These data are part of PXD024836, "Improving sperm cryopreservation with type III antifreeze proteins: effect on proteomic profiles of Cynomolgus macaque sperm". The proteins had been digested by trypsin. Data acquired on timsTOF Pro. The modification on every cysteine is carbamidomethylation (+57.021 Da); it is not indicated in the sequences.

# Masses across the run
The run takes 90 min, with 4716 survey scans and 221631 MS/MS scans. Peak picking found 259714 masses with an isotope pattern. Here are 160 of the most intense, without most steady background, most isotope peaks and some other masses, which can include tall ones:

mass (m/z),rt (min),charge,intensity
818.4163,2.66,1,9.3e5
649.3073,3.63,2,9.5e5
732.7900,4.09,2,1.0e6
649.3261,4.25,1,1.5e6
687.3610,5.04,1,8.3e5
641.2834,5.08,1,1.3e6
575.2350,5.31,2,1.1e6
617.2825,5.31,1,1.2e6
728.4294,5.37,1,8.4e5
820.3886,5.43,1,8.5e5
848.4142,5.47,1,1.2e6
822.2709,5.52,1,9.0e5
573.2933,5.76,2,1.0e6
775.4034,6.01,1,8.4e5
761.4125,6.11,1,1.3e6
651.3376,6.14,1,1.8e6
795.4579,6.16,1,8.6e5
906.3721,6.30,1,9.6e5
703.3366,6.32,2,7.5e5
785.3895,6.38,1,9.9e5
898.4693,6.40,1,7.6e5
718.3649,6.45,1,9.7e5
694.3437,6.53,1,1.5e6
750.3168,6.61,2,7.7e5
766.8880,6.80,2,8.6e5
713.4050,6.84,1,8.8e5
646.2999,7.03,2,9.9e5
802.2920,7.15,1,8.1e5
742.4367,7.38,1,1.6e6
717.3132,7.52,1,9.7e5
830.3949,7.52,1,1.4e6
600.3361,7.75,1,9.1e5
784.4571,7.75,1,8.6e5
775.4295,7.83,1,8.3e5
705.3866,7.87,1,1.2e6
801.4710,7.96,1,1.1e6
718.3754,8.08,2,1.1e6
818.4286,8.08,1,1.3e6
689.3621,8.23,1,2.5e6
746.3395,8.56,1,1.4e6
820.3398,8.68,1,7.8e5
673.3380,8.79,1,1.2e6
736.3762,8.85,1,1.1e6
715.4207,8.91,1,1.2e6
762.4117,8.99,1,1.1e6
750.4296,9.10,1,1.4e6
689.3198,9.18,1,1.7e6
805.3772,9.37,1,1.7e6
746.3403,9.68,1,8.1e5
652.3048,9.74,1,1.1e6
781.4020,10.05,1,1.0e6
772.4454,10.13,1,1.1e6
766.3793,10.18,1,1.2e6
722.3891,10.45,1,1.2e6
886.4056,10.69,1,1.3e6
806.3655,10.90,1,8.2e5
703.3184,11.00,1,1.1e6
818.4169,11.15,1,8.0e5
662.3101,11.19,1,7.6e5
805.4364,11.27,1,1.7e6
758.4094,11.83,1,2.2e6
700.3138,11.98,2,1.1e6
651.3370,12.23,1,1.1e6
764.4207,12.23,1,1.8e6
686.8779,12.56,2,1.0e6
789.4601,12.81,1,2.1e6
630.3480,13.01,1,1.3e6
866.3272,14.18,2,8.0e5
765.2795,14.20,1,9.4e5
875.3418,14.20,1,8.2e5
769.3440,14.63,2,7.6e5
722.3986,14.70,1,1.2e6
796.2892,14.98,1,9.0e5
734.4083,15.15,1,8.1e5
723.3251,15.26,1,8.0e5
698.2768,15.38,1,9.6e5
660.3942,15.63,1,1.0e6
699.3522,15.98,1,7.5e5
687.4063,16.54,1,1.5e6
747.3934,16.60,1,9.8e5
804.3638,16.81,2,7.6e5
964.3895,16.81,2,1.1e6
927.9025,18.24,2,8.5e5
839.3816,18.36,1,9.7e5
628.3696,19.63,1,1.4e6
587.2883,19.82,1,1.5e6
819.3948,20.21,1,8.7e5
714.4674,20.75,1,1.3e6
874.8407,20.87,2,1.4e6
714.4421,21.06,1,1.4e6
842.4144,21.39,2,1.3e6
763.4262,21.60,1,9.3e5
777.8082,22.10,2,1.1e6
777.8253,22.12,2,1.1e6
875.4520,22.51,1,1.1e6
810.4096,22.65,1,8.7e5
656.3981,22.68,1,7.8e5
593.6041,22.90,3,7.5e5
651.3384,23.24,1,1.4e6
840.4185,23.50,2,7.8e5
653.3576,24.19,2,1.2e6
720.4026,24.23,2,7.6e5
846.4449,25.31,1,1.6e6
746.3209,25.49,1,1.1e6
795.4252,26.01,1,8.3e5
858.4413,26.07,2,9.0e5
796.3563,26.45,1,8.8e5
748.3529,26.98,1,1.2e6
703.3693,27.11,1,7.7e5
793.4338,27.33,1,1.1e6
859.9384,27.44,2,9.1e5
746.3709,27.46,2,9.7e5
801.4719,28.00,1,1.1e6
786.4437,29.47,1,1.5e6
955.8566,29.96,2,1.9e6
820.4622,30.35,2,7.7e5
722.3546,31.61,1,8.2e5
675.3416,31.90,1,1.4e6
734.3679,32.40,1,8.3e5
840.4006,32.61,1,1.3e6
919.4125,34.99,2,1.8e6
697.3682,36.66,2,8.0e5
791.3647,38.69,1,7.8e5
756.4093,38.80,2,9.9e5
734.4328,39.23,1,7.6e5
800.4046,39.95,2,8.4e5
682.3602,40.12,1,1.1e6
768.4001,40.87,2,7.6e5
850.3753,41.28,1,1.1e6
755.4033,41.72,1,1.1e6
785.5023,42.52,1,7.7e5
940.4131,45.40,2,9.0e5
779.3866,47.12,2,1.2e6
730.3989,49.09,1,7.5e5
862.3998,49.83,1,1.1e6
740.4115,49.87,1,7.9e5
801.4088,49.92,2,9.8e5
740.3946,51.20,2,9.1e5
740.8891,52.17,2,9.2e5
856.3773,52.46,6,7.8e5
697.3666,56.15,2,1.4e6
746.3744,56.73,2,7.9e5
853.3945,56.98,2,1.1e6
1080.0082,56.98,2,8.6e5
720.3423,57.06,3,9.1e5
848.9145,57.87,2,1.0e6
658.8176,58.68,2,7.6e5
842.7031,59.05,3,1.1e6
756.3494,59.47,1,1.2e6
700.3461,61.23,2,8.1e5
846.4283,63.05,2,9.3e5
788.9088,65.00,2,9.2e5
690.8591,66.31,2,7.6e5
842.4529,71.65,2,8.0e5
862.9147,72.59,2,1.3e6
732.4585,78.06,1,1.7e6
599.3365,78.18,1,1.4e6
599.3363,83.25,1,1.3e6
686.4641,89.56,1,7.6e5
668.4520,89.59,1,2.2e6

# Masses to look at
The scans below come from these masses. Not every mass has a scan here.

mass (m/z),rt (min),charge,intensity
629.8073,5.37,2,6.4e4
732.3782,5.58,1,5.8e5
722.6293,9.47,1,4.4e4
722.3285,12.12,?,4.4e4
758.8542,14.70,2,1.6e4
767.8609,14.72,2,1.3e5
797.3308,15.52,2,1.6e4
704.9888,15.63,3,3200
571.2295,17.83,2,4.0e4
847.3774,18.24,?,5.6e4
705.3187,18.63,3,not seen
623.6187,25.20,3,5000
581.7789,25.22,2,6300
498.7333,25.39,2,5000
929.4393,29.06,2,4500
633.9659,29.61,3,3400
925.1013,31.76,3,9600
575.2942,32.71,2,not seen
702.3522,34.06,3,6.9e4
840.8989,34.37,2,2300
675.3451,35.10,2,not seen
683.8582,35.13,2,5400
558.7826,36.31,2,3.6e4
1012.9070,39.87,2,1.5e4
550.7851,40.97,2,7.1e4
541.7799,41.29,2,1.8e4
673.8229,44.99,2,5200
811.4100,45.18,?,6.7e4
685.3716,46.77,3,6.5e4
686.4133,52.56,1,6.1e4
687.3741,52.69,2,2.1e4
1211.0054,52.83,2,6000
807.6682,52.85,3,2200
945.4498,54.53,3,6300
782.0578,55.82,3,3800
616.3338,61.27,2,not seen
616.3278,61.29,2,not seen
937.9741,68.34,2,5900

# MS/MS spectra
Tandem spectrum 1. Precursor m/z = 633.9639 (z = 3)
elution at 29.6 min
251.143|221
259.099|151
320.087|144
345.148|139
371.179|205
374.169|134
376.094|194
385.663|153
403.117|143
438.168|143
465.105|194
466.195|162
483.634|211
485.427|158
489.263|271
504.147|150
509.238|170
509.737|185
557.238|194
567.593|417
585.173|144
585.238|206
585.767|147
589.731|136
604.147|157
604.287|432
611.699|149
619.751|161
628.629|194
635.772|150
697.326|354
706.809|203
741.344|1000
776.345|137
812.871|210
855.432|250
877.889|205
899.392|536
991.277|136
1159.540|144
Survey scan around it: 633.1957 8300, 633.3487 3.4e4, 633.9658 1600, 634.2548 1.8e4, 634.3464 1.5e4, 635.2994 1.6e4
Labelled peaks: 489.263 (y4), 604.287 (y5 +D), 741.344 (y6 +H), 371.179 (y6^2), 509.238 (b5), 899.392 (b8 +EFN), 1159.540 (b10 +FI), 812.871 (b14^2), 438.168 (int NGHE)
Call: SLNGHEFNFIHDVNEK
Confidence in the match: very likely

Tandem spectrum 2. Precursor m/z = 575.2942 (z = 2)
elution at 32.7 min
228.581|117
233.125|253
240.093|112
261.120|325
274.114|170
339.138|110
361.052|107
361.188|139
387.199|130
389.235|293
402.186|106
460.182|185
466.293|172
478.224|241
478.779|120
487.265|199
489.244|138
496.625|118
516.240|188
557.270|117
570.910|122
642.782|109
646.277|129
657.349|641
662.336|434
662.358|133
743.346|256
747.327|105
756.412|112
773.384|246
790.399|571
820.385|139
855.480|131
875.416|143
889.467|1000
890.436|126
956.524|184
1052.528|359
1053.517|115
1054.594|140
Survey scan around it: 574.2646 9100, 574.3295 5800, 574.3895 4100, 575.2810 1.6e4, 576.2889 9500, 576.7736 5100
Labelled peaks: 389.235 (y3 +LEK), 790.399 (y6 +QSW), 889.467 (y7 +V), 1052.528 (y8 +Y), 261.120 (b2 +PY), 557.270 (b5-H2O), 743.346 (b6-H2O), 233.125 (a2), 274.114 (int SW), 387.199 (int SWL), 478.224 (int YVQS), 516.240 (int SWLE)
Call: PYVQSWLEK
Confidence in the match: near certain

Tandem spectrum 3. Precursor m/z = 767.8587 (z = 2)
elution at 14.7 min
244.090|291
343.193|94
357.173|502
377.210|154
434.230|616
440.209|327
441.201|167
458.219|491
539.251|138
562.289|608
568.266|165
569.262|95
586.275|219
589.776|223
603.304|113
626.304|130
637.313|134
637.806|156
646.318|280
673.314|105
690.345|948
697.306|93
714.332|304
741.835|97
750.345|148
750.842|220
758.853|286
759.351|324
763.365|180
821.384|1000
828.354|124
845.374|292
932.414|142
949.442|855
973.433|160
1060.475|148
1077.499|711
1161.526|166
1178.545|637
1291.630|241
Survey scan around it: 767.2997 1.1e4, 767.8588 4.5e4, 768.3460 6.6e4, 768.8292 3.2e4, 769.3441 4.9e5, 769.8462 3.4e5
Labelled peaks: 377.210 (y3 +TTR), 434.230 (y4 +G), 562.289 (y5 +Q), 690.345 (y6 +Q), 821.384 (y7 +M), 949.442 (y8 +Q), 1077.499 (y9 +Q), 539.251 (y9^2), 1178.545 (y10 +T), 589.776 (y10^2), 1291.630 (y11 +L), 646.318 (y11^2), 244.090 (b2 +DQ), 357.173 (b3 +L), 458.219 (b4 +T), 586.275 (b5 +Q), 714.332 (b6 +Q), 845.374 (b7 +M), 973.433 (b8 +Q), 673.314 (y6-NH3), 932.414 (y8-NH3), 1060.475 (y9-NH3), 1161.526 (y10-NH3), 637.313 (y11-H2O^2), 637.806 (y11-NH3^2), 440.209 (b4-H2O), 568.266 (b5-H2O), 697.306 (b6-NH3), 828.354 (b7-NH3), 758.853 (parent-H2O^2), 759.351 (parent-NH3^2), 343.193 (int QLT)
Call: DQLTQQMQQGTTR
Confidence in the match: near certain

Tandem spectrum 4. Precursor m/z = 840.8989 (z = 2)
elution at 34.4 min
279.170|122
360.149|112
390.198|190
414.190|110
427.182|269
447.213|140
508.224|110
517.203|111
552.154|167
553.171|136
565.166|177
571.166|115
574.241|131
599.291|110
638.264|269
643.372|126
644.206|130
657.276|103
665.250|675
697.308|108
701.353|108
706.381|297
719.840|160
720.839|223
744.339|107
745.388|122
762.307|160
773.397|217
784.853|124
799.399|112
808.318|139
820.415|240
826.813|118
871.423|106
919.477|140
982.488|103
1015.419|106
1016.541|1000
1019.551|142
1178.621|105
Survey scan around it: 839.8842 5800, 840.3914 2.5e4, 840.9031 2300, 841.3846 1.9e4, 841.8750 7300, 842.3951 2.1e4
Labelled peaks: 706.381 (y6), 820.415 (y7 +N), 919.477 (y8 +V), 1016.541 (y9 +P), 719.840 (y12^2 +DCF), 665.250 (b5), 762.307 (b6 +P)
Call: LEDCFPVNPDLHPK
Confidence in the match: very likely

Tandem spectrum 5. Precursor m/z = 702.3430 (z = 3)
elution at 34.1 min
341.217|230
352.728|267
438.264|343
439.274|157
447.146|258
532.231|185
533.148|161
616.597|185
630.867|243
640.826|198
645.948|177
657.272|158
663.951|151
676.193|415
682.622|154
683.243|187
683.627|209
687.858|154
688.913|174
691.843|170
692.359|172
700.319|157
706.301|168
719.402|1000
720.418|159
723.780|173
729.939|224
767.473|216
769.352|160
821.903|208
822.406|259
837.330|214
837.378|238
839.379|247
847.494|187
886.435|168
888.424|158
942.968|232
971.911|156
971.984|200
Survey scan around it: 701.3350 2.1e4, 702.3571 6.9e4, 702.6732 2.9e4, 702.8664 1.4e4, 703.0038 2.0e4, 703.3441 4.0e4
Labelled peaks: 341.217 (y3 +PPK), 438.264 (y4 +P), 719.402 (y7 +PPS), 847.494 (y8 +K), 640.826 (y12^2), 821.903 (y15^2 +NFT), 886.435 (y16^2 +E), 942.968 (y17^2 +I), 706.301 (b6-H2O), 822.406 (y15^2 isotope)
Call: YGIENFTSVSCKPPSPPPK
Confidence in the match: very likely

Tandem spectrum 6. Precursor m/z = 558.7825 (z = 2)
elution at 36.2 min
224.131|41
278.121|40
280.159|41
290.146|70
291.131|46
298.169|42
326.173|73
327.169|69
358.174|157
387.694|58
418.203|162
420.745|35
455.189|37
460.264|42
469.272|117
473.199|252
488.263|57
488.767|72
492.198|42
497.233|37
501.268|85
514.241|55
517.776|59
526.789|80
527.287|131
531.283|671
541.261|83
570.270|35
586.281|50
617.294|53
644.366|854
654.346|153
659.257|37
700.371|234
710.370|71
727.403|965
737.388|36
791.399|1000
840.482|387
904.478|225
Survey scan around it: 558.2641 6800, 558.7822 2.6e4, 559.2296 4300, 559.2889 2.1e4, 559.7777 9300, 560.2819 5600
Labelled peaks: 290.146 (y2 +DR), 418.203 (y3 +Q), 531.283 (y4 +L), 644.366 (y5 +I), 791.399 (y6 +M[Oxidation]), 904.478 (y7 +I), 501.268 (y8^2 +P), 326.173 (b3 +DPI), 473.199 (b4 +M[Oxidation]), 586.281 (b5 +I), 727.403 (y6-CH4SO), 387.694 (y6-NH3^2), 840.482 (y7-CH4SO), 469.272 (y8-CH4SO^2), 455.189 (b4-H2O), 298.169 (a3), 526.789 (parent-CH4SO^2), 358.174 (int PIM[Oxidation])
Call: DPIM[Oxidation]ILQDR
Confidence in the match: near certain

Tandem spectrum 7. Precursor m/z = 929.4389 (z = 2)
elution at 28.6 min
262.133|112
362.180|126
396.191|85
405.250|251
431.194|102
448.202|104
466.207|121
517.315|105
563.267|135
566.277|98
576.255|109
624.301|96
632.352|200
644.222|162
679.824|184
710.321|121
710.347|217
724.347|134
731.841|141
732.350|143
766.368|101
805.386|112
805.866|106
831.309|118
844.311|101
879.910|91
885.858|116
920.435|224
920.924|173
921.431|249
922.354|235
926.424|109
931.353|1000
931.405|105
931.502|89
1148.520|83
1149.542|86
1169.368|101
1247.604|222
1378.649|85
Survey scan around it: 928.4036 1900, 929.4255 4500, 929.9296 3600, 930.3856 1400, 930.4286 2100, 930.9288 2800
Labelled peaks: 632.352 (y5), 1148.520 (y10), 1247.604 (y11 +V), 624.301 (y11^2), 731.841 (y13^2 +SQ), 805.386 (y14^2 +F), 396.191 (b3 +TFF), 710.347 (b6 +SQV), 926.424 (b8 +DT), 679.824 (y12-NH3^2), 920.435 (parent-H2O^2), 920.924 (parent-NH3^2), 921.431 (parent-NH3^2 isotope)
Call: TFFSQVDTGNEDLKEK
Confidence in the match: very likely

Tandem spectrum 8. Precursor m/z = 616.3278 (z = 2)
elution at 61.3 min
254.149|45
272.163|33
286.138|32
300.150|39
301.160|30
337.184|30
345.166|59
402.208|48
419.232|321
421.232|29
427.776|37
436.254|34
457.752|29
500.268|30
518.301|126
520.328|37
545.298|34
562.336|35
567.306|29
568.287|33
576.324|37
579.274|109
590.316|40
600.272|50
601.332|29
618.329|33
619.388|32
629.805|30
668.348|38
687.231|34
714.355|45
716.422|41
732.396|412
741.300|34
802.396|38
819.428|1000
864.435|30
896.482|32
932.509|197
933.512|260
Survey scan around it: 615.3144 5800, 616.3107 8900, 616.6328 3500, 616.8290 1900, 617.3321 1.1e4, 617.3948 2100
Labelled peaks: 419.232 (y3 +PFR), 518.301 (y4 +V), 732.396 (y6 +DV), 819.428 (y7 +S), 932.509 (y8 +L), 300.150 (b3 +EGL), 500.268 (b5 +LS), 714.355 (b7 +DV), 402.208 (y3-NH3), 802.396 (y7-NH3), 457.752 (y8-H2O^2), 272.163 (a3)
Call: EGLLSDVVPFR
Confidence in the match: near certain

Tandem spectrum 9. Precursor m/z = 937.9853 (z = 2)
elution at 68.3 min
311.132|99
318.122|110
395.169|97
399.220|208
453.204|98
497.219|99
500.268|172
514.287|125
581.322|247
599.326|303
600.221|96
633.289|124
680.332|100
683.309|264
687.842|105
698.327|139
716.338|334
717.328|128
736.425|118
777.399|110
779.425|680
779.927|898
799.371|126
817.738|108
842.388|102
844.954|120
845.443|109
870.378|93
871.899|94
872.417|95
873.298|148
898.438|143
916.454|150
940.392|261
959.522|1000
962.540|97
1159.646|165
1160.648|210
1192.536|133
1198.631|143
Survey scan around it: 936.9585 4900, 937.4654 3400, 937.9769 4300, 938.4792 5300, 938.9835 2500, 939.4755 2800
Labelled peaks: 959.522 (y9), 1159.646 (y11 +TV), 779.425 (y15^2), 844.954 (y16^2 +M), 318.122 (b2 +WM), 716.338 (b6), 916.454 (b8 +TV), 845.443 (y8-NH3), 698.327 (b6-H2O), 799.371 (b7-H2O), 898.438 (b8-H2O), 399.220 (int PTTV), 500.268 (int PTTVT), 779.927 (y15^2 isotope), 1160.648 (y11 isotope)
Call: WMPTTVTVPAGFTLPTR
Confidence in the match: very likely

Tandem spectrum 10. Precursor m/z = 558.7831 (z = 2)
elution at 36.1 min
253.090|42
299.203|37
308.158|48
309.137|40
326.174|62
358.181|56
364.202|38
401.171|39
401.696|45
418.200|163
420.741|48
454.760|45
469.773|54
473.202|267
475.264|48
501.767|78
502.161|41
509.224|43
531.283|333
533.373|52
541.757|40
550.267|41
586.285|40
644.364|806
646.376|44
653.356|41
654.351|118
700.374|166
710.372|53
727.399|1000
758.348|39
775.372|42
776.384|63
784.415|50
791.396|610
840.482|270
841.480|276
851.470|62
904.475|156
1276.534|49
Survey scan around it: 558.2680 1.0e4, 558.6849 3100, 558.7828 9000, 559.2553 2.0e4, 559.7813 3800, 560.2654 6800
Same precursor as scan 6 and at about the same time. Shared peaks include scan 6's b4, b5, y3, y4, y5, y6 and y7.
Labelled peaks: 418.200 (y3 +QDR), 531.283 (y4 +L), 644.364 (y5 +I), 791.396 (y6 +M[Oxidation]), 904.475 (y7 +I), 473.202 (b4), 586.285 (b5 +I), 401.171 (y3-NH3), 727.399 (y6-CH4SO), 840.482 (y7-CH4SO), 308.158 (b3-H2O), 550.267 (parent-NH3^2), 841.480 (y7-CH4SO isotope)
Call: DPIM[Oxidation]ILQDR
Confidence in the match: near certain

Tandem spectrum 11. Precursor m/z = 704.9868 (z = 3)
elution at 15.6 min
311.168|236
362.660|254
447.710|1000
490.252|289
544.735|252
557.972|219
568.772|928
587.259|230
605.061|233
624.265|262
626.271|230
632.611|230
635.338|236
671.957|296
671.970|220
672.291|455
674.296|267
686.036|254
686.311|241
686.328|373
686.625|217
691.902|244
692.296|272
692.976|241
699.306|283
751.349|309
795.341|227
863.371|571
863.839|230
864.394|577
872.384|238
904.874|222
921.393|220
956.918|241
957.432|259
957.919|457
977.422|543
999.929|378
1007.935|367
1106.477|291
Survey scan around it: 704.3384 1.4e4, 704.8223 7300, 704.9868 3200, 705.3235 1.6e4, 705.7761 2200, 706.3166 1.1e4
Labelled peaks: 977.422 (y9), 1106.477 (y10 +E), 864.394 (y15^2), 921.393 (y16^2 +N), 956.918 (y17^2 +A), 671.970 (y18^3 +T), 686.328 (b6), 447.710 (b8^2 +HA), 568.772 (b10^2 +LE), 863.371 (b16^2), 544.735 (y10-H2O^2), 674.296 (b13-NH3^2), 699.306 (parent-NH3^3)
Call: VTANHYHALENGGDMDQLK
Confidence in the match: very likely

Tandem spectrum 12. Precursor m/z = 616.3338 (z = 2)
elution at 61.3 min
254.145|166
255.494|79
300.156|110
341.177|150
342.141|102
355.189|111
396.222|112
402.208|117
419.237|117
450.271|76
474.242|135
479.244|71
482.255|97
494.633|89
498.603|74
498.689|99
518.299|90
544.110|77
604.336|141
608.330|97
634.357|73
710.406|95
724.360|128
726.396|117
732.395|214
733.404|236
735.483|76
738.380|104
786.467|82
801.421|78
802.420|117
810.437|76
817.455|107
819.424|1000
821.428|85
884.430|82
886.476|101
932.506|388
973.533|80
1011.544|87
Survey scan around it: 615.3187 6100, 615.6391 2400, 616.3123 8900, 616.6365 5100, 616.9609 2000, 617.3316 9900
Same precursor as scan 8 and at about the same time. The peaks in common include scan 8's b3, y3, y4, y6, y7 and y8.
Labelled peaks: 419.237 (y3 +PFR), 518.299 (y4 +V), 732.395 (y6 +DV), 819.424 (y7 +S), 932.506 (y8 +L), 300.156 (b3 +EGL), 402.208 (y3-NH3), 801.421 (y7-H2O), 482.255 (b5-H2O)
Call: EGLLSDVVPFR
Confidence in the match: near certain

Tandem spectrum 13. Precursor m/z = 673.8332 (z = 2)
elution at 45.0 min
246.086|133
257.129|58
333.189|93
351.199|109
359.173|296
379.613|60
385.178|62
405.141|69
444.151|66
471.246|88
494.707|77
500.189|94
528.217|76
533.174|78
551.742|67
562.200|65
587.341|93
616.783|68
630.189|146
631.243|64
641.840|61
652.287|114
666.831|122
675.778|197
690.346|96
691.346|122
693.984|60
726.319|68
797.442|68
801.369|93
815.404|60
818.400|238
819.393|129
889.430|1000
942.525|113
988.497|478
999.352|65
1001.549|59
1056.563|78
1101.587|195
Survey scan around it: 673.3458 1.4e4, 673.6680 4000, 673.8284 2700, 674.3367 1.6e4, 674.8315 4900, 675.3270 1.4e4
Labelled peaks: 333.189 (y2 +WK), 690.346 (y5 +DEI), 818.400 (y6 +Q), 889.430 (y7 +A), 988.497 (y8 +V), 1101.587 (y9 +L), 246.086 (b2 +MN), 359.173 (b3 +L), 801.369 (y6-NH3)
Call: MNLVAQDEIWK
Confidence in the match: near certain

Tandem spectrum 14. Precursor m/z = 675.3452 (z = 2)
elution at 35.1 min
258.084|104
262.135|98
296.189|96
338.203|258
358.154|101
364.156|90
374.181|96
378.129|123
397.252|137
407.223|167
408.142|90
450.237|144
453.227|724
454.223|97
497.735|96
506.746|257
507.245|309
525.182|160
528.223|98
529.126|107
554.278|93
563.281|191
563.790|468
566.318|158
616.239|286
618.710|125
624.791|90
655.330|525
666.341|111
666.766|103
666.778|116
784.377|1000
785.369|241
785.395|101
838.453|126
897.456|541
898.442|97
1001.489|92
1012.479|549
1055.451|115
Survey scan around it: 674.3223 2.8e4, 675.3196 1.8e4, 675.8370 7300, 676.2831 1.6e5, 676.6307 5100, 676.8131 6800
Labelled peaks: 397.252 (y3 +IHK), 655.330 (y5 +EE), 784.377 (y6 +E), 897.456 (y7 +L), 1012.479 (y8 +D), 506.746 (y8^2), 563.281 (y9^2 +L), 338.203 (b3 +[Gln->pyro-Glu]-QIL), 453.227 (b4 +D), 566.318 (b5 +L), 497.735 (y8-H2O^2), 554.278 (y9-H2O^2), 666.341 (parent-H2O^2), 358.154 (int DLE), 507.245 (y8^2 isotope)
Call: [Gln->pyro-Glu]-QILDLEEEIHK
Confidence in the match: near certain

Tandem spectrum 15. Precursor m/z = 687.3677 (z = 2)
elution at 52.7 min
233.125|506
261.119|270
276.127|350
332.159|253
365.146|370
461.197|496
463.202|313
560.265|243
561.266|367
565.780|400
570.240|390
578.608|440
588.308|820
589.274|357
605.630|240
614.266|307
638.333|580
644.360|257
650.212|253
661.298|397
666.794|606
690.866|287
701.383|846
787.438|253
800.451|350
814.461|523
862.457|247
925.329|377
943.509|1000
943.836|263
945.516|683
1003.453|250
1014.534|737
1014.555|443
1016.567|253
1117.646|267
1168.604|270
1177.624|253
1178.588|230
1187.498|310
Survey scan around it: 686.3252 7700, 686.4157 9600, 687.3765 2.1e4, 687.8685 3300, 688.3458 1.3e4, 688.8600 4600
Labelled peaks: 588.308 (y5), 701.383 (y6 +L), 814.461 (y7 +L), 943.509 (y8 +E), 1014.555 (y9 +A), 1177.624 (y10 +Y), 560.265 (b5), 332.159 (int PYA), 461.197 (int PYAE)
Call: VPYAELLGLQDR
Confidence in the match: near certain

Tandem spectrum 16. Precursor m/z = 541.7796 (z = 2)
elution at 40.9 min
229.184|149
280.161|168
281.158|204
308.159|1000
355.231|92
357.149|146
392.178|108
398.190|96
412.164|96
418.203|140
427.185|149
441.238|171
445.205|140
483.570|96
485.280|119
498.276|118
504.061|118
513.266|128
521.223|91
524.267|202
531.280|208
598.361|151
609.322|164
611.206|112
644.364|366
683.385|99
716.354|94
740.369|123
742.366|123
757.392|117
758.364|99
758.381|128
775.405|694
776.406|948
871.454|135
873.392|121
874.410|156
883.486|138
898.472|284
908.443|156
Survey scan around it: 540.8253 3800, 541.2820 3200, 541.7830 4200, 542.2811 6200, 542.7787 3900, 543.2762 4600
Relative to scan 6, this peptide measures about 34.01 Da lighter. Recurring here: scan 6's y3, y4 and y5.
Labelled peaks: 418.203 (y3 +QDR), 531.280 (y4 +L), 644.364 (y5 +I), 775.405 (y6 +M), 308.159 (b3 +D[Dehydrated]PI), 908.443 (b8), 513.266 (y4-H2O), 757.392 (y6-H2O), 758.381 (y6-NH3), 871.454 (y7-NH3), 776.406 (b7-NH3), 280.161 (a3), 355.231 (int ILQ)
Call: D[Dehydrated]PIMILQDR
Confidence in the match: very likely

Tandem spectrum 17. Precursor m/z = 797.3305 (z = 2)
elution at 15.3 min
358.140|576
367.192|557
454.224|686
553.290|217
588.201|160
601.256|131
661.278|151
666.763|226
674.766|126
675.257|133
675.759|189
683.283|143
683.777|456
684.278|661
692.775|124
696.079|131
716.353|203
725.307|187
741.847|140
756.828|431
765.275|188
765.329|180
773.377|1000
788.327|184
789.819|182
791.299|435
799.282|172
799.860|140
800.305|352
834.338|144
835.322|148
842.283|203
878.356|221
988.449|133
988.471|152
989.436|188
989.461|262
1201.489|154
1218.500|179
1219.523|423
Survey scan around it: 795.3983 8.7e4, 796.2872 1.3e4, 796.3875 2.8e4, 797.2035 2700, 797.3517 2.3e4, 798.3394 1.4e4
Labelled peaks: 367.192 (y3 +GYK), 454.224 (y4 +S), 553.290 (y5 +V), 716.353 (y6 +Y), 773.377 (y7 +G), 988.471 (y9 +NT), 588.201 (b5-H2O), 788.327 (parent-H2O^2)
Call: EEMTDNTGYVSGYK
Confidence in the match: very likely

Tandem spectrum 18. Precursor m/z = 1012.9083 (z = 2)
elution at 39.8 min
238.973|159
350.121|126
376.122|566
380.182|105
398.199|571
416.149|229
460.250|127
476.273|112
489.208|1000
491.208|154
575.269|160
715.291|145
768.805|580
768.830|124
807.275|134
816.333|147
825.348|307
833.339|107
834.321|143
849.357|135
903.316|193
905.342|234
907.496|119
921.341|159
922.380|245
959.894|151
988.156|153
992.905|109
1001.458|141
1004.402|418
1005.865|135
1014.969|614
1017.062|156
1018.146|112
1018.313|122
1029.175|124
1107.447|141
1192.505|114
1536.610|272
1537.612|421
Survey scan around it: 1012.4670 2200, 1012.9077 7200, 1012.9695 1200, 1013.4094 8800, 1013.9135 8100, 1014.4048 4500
Labelled peaks: 460.250 (y4), 575.269 (y5 +D), 1192.505 (y10), 1536.610 (y13 +PSC), 768.805 (y13^2), 825.348 (y14^2 +L), 376.122 (b3 +TNC), 489.208 (b4 +L), 833.339 (b7 +PSC), 816.333 (y14-H2O^2), 903.316 (b8-NH3), 1004.402 (parent-NH3^2), 1537.612 (y13 isotope)
Call: TNCLPSCSPSCWDLDGR
Confidence in the match: toss-up

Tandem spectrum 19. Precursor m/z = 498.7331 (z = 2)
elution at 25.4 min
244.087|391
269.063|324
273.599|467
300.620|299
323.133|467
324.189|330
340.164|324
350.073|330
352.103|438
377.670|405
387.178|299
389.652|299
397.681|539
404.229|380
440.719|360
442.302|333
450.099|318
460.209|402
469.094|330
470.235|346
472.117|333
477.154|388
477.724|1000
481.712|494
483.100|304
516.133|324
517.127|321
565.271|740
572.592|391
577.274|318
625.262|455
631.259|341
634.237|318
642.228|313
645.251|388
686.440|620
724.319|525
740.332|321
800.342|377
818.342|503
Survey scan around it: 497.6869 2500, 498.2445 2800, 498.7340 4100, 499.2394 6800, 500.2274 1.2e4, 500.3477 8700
Labelled peaks: nothing assigned
Call: unidentified

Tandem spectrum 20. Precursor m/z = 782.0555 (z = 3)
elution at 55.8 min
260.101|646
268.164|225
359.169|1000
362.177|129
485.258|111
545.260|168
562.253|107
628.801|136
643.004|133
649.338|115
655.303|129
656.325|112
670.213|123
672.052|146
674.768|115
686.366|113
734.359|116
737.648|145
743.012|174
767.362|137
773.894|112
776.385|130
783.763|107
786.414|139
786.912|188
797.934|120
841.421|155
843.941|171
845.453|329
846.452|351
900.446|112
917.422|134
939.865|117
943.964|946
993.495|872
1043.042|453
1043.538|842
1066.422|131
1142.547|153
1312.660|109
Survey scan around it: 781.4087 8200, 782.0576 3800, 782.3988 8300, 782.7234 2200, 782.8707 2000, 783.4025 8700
Labelled peaks: 845.453 (y7), 656.325 (y11^2), 786.414 (y13^2 +FI), 900.446 (y15^2 +NN), 943.964 (y16^2 +S), 993.495 (y17^2 +V), 1043.042 (y18^2 +V), 260.101 (b2 +VC), 359.169 (b3 +V), 545.260 (b5 +VS), 776.385 (parent-NH3^3), 786.912 (y13^2 isotope), 846.452 (y7 isotope), 1043.538 (y18^2 isotope)
Call: VCVVSNNFITDIHPLQSCIK
Confidence in the match: very likely

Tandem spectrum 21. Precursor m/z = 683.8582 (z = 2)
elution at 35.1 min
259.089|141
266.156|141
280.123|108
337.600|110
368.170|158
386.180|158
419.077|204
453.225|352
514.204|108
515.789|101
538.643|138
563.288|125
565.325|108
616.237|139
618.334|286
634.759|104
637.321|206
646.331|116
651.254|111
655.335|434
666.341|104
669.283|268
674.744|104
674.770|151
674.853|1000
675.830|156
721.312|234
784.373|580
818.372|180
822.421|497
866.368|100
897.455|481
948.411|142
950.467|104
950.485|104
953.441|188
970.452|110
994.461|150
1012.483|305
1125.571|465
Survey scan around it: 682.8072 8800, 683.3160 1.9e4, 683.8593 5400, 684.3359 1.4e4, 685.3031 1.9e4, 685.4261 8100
Against scan 14, the neutral mass is about 17.03 Da heavier. The peaks in common include scan 14's y5, y6, y7, y8 and y9^2.
Labelled peaks: 655.335 (y5), 784.373 (y6 +E), 897.455 (y7 +L), 1012.483 (y8 +D), 1125.571 (y9 +L), 563.288 (y9^2), 970.452 (b8), 637.321 (y5-H2O), 994.461 (y8-H2O), 453.225 (b4-NH3), 565.325 (b5-H2O), 953.441 (b8-NH3), 674.853 (parent-H2O^2), 259.089 (int EE)
Call: QILDLEEEIHK
Confidence in the match: near certain

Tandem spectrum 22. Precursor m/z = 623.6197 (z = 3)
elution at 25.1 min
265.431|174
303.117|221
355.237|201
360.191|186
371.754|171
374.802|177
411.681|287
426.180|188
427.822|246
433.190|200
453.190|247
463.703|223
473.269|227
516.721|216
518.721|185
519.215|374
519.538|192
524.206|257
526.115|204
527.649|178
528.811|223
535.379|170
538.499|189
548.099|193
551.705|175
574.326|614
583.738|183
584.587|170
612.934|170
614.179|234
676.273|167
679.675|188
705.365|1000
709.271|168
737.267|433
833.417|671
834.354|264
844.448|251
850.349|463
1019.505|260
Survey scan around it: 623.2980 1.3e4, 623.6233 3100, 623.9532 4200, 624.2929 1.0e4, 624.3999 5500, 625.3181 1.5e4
Labelled peaks: 360.191 (y3 +GQR), 473.269 (y4 +L), 574.326 (y5 +T), 705.365 (y6 +M), 833.417 (y7 +Q), 1019.505 (y8 +W), 737.267 (b6), 850.349 (b7 +L), 518.721 (b8^2 +W)
Call: NSHTHCLWQMTLGQR
Confidence in the match: very likely

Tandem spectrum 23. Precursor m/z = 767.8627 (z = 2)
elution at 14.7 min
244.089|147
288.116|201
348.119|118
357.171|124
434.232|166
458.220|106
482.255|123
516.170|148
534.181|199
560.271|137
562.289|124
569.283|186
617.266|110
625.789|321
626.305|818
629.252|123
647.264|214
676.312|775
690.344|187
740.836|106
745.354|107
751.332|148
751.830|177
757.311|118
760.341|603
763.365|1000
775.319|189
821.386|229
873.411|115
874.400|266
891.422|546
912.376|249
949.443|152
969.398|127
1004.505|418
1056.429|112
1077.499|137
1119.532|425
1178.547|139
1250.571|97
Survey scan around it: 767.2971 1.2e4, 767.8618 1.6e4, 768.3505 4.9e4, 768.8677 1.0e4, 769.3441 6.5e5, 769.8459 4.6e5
Same precursor as scan 3 and at about the same time. Shared peaks include scan 3's b4, y4, y5, y6, y7, y8, y9 and y10.
Labelled peaks: 434.232 (y4), 562.289 (y5 +Q), 690.344 (y6 +Q), 821.386 (y7 +M), 949.443 (y8 +Q), 1077.499 (y9 +Q), 1178.547 (y10 +T), 244.089 (b2 +DQ), 357.171 (b3 +L), 458.220 (b4 +T)
Call: DQLTQQMQQGTTR
Confidence in the match: near certain

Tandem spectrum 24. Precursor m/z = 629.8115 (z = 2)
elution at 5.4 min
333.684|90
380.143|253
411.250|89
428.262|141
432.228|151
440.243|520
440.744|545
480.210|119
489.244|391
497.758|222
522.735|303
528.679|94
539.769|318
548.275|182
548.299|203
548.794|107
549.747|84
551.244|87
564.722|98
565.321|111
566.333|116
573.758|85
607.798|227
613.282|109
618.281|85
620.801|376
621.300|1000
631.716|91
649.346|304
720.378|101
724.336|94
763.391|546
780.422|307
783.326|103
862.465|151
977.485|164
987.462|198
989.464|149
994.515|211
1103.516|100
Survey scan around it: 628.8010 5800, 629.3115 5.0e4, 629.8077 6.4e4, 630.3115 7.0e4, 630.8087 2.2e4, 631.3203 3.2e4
Labelled peaks: 565.321 (y4), 780.422 (y6 +NT), 440.243 (y7^2 +V), 994.515 (y8 +D), 497.758 (y8^2), 380.143 (b3 +YTD), 987.462 (b8), 411.250 (y3-NH3), 548.299 (y4-NH3), 649.346 (y5-NH3), 763.391 (y6-NH3), 862.465 (y7-NH3), 977.485 (y8-NH3), 489.244 (y8-NH3^2), 539.769 (y9-NH3^2), 620.801 (parent-H2O^2), 621.300 (parent-NH3^2), 440.744 (y7^2 isotope)
Call: YTDVNTHRPR
Confidence in the match: near certain

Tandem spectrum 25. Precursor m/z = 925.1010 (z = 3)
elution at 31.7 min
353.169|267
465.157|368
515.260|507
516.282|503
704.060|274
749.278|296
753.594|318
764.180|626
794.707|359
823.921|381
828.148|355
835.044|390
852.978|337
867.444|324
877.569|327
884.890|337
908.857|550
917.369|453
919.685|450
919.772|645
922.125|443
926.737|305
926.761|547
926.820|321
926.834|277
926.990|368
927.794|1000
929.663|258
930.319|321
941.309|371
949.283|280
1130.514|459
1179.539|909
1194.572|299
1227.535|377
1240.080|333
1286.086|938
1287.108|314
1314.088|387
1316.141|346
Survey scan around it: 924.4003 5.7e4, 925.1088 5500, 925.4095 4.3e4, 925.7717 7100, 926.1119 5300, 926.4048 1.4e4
Labelled peaks: 1194.572 (y21^2), 1227.535 (b11), 1179.539 (b21^2), 1314.088 (b24^2 +PDG), 749.278 (b7-NH3)
Call: GEQAQDHFQSVASQSYRPLEVPDGK
Confidence in the match: toss-up

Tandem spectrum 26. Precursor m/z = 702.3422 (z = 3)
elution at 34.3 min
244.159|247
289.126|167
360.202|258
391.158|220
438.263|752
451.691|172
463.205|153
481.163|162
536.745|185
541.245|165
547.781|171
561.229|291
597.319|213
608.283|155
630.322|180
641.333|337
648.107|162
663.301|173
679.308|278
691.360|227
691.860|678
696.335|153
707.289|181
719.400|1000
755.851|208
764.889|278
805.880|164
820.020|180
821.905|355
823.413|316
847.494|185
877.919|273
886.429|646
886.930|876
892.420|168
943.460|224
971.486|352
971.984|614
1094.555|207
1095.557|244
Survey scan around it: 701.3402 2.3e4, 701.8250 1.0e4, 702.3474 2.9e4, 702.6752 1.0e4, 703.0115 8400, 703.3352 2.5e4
Same precursor as scan 5 and at about the same time. The peaks in common include that scan's y4, y7, y8, y15^2 and y16^2.
Labelled peaks: 244.159 (y2 +PK), 438.263 (y4 +PP), 719.400 (y7 +PPS), 360.202 (y7^2), 847.494 (y8 +K), 1094.555 (y10 +SC), 547.781 (y10^2), 597.319 (y11^2 +V), 691.360 (y13^2 +TS), 764.889 (y14^2 +F), 821.905 (y15^2 +N), 886.429 (y16^2 +E), 971.486 (y18^2 +GI), 463.205 (b4), 877.919 (y16-NH3^2), 707.289 (b6-NH3), 696.335 (parent-H2O^3), 391.158 (int ENF), 886.930 (y16^2 isotope), 971.984 (y18^2 isotope), 1095.557 (y10 isotope)
Call: YGIENFTSVSCKPPSPPPK
Confidence in the match: near certain

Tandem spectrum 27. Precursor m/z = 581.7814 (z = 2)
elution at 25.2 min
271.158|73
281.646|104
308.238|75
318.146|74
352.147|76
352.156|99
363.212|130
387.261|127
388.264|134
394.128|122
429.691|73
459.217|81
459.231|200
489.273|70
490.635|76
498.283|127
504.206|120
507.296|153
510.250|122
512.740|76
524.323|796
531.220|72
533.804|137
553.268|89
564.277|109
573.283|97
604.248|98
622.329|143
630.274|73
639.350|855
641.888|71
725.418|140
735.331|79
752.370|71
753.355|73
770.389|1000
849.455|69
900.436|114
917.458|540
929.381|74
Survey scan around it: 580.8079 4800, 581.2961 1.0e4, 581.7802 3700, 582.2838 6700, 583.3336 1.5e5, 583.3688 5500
Labelled peaks: 524.323 (y4), 639.350 (y5 +D), 770.389 (y6 +M), 917.458 (y7 +F), 459.231 (y7^2), 553.268 (y9^2 +ST), 507.296 (y4-NH3), 622.329 (y5-NH3), 752.370 (y6-H2O), 753.355 (y6-NH3), 900.436 (y7-NH3), 352.156 (int DHV)
Call: GSTFMDHVLR
Confidence in the match: near certain

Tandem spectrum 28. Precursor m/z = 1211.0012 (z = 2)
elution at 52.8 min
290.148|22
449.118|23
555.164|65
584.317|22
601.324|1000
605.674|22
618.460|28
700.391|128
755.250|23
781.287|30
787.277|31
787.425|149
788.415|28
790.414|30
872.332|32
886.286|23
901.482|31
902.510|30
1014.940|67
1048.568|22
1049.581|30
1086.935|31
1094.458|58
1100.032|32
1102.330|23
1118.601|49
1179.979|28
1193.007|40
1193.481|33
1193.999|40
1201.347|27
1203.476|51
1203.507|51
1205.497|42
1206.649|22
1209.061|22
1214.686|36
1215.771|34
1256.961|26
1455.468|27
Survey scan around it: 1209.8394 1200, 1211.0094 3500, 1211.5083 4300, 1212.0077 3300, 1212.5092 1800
Labelled peaks: 290.148 (y2 +DR), 601.324 (y5 +PLT), 700.391 (y6 +V), 787.425 (y7 +S), 1118.601 (y10 +AFL), 555.164 (b4), 1102.330 (b9)
Call: SFCCQSDGCNSAFLSVPLTDR
Confidence in the match: very likely

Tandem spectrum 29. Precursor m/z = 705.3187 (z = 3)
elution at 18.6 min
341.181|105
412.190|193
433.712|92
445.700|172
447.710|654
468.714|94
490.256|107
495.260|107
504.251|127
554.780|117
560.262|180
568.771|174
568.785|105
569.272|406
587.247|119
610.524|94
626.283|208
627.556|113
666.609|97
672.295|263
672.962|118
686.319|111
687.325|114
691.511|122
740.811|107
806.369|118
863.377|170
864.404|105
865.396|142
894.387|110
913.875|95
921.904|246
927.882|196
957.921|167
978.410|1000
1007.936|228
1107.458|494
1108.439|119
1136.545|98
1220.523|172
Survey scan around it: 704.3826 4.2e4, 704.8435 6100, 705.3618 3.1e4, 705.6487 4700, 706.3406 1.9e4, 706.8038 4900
Against scan 11, the neutral mass is about 1.00 Da heavier. Recurring here: scan 11's b6, b8^2 and b10^2. Shifted by that mass, divided by the ion's charge: scan 11's y9 to 978.410, y10 to 1107.458, y16^2 to 921.904, y18^3 to 672.295.
Labelled peaks: 806.369 (y7), 863.377 (y8 +G), 978.410 (y9 +N[Deamidated]), 1107.458 (y10 +E), 1220.523 (y11 +L), 921.904 (y16^2), 1007.936 (y18^2 +TA), 672.295 (y18^3), 686.319 (b6), 412.190 (b7^2 +H), 447.710 (b8^2 +A), 504.251 (b9^2 +L), 1136.545 (b10 +E), 568.771 (b10^2), 626.283 (b11^2 +N[Deamidated]), 740.811 (b14^2 +GGD), 927.882 (b17^2 +MDQ), 560.262 (b10-NH3^2)
Call: VTANHYHALEN[Deamidated]GGDMDQLK
Confidence in the match: near certain

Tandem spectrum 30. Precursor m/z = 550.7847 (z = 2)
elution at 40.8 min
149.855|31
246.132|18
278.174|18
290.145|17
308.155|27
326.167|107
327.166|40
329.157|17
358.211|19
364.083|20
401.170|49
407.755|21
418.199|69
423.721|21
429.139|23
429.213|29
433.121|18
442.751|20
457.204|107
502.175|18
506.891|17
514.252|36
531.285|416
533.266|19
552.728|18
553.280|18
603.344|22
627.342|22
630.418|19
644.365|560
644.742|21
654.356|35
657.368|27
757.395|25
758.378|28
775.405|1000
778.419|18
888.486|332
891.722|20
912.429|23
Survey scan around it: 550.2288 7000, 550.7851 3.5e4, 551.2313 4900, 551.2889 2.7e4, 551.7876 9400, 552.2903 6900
Compared with scan 6, the neutral mass is about 16.00 Da lighter. The peaks in common include that scan's b3, y2, y3, y4 and y5. Shifted by that mass: scan 6's b4 to 457.204, y6 to 775.405, y7 to 888.486.
Labelled peaks: 290.145 (y2 +DR), 418.199 (y3 +Q), 531.285 (y4 +L), 644.365 (y5 +I), 775.405 (y6 +M), 888.486 (y7 +I), 326.167 (b3 +DPI), 457.204 (b4 +M), 401.170 (y3-NH3), 514.252 (y4-NH3), 627.342 (y5-NH3), 757.395 (y6-H2O), 758.378 (y6-NH3), 308.155 (b3-H2O), 429.213 (a4), 358.211 (int IMI)
Call: DPIMILQDR
Confidence in the match: near certain

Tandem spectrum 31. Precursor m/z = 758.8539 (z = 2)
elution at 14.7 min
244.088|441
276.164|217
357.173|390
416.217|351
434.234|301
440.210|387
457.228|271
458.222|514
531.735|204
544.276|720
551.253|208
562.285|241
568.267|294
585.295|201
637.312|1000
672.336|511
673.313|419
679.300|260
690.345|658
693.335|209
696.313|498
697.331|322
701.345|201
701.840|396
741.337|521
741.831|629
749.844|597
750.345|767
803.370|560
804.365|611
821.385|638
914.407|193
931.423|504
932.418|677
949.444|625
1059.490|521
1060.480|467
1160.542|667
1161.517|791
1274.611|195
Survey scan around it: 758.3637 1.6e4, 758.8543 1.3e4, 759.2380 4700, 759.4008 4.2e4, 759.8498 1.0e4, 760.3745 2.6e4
Labelled peaks: 276.164 (y2 +TR), 434.234 (y4 +GT), 562.285 (y5 +Q), 690.345 (y6 +Q), 821.385 (y7 +M), 949.444 (y8 +Q), 1160.542 (y10 +T[Dehydrated]Q), 637.312 (y11^2 +L), 701.345 (y12^2 +Q), 244.088 (b2 +DQ), 357.173 (b3 +L), 440.210 (b4 +T[Dehydrated]), 568.267 (b5 +Q), 416.217 (y4-H2O), 544.276 (y5-H2O), 672.336 (y6-H2O), 673.313 (y6-NH3), 803.370 (y7-H2O), 804.365 (y7-NH3), 931.423 (y8-H2O), 932.418 (y8-NH3), 1059.490 (y9-H2O), 1060.480 (y9-NH3), 679.300 (b6-NH3), 749.844 (parent-H2O^2), 750.345 (parent-NH3^2)
Call: DQLT[Dehydrated]QQMQQGTTR
Confidence in the match: toss-up

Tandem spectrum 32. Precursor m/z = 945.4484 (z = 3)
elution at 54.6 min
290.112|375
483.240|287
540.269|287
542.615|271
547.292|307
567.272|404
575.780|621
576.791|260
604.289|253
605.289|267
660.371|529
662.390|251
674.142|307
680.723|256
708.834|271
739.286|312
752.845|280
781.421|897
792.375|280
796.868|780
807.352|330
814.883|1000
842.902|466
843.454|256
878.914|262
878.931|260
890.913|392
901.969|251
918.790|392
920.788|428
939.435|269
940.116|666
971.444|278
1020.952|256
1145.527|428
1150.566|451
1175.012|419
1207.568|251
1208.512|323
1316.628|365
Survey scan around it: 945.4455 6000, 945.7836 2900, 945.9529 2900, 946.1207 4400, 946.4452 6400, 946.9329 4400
Labelled peaks: 781.421 (y6), 708.834 (y12^2), 842.902 (y15^2 +GPN), 547.292 (b6), 660.371 (b7 +L), 483.240 (b10^2 +SM[Oxidation]A), 540.269 (b11^2 +N), 1150.566 (b12 +A), 575.780 (b12^2), 1207.568 (b13 +G), 604.289 (b13^2), 567.272 (b12-NH3^2), 939.435 (parent-H2O^3)
Call: HVGPGVLSM[Oxidation]ANAGPNTN[Deamidated]GSQFFICTIK
Confidence in the match: likely
Also possible: HVGPGVLSM[Oxidation]ANAGPN[Deamidated]TNGSQFFICTIK (long shot); HVGPGVLSM[Oxidation]ANAGPNTNGSQ[Deamidated]FFICTIK (long shot)
The doubt is over which residue is modified.

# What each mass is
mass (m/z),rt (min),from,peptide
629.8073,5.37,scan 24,YTDVNTHRPR
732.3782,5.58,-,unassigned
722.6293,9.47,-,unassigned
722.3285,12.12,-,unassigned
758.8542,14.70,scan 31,DQLT[Dehydrated]QQMQQGTTR (only a guess)
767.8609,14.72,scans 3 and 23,DQLTQQMQQGTTR
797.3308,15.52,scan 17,EEMTDNTGYVSGYK
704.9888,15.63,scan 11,VTANHYHALENGGDMDQLK
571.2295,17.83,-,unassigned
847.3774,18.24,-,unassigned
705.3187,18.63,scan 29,VTANHYHALEN[Deamidated]GGDMDQLK
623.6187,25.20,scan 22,NSHTHCLWQMTLGQR
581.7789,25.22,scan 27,GSTFMDHVLR
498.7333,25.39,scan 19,unassigned
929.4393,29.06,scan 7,TFFSQVDTGNEDLKEK
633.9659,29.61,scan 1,SLNGHEFNFIHDVNEK
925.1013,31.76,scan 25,GEQAQDHFQSVASQSYRPLEVPDGK (uncertain)
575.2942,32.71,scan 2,PYVQSWLEK
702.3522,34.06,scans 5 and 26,YGIENFTSVSCKPPSPPPK
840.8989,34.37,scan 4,LEDCFPVNPDLHPK
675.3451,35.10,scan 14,[Gln->pyro-Glu]-QILDLEEEIHK
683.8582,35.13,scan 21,QILDLEEEIHK
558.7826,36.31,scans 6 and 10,DPIM[Oxidation]ILQDR
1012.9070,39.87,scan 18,TNCLPSCSPSCWDLDGR (uncertain)
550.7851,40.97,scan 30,DPIMILQDR
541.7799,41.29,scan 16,D[Dehydrated]PIMILQDR
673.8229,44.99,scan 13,MNLVAQDEIWK
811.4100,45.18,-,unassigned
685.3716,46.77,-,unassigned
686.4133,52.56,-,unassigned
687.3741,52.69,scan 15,VPYAELLGLQDR
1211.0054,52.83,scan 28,SFCCQSDGCNSAFLSVPLTDR
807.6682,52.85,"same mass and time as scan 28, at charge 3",SFCCQSDGCNSAFLSVPLTDR
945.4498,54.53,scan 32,HVGPGVLSM[Oxidation]ANAGPNTN[Deamidated]GSQFFICTIK (site uncertain)
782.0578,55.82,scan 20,VCVVSNNFITDIHPLQSCIK
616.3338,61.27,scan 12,EGLLSDVVPFR
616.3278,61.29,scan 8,EGLLSDVVPFR
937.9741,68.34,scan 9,WMPTTVTVPAGFTLPTR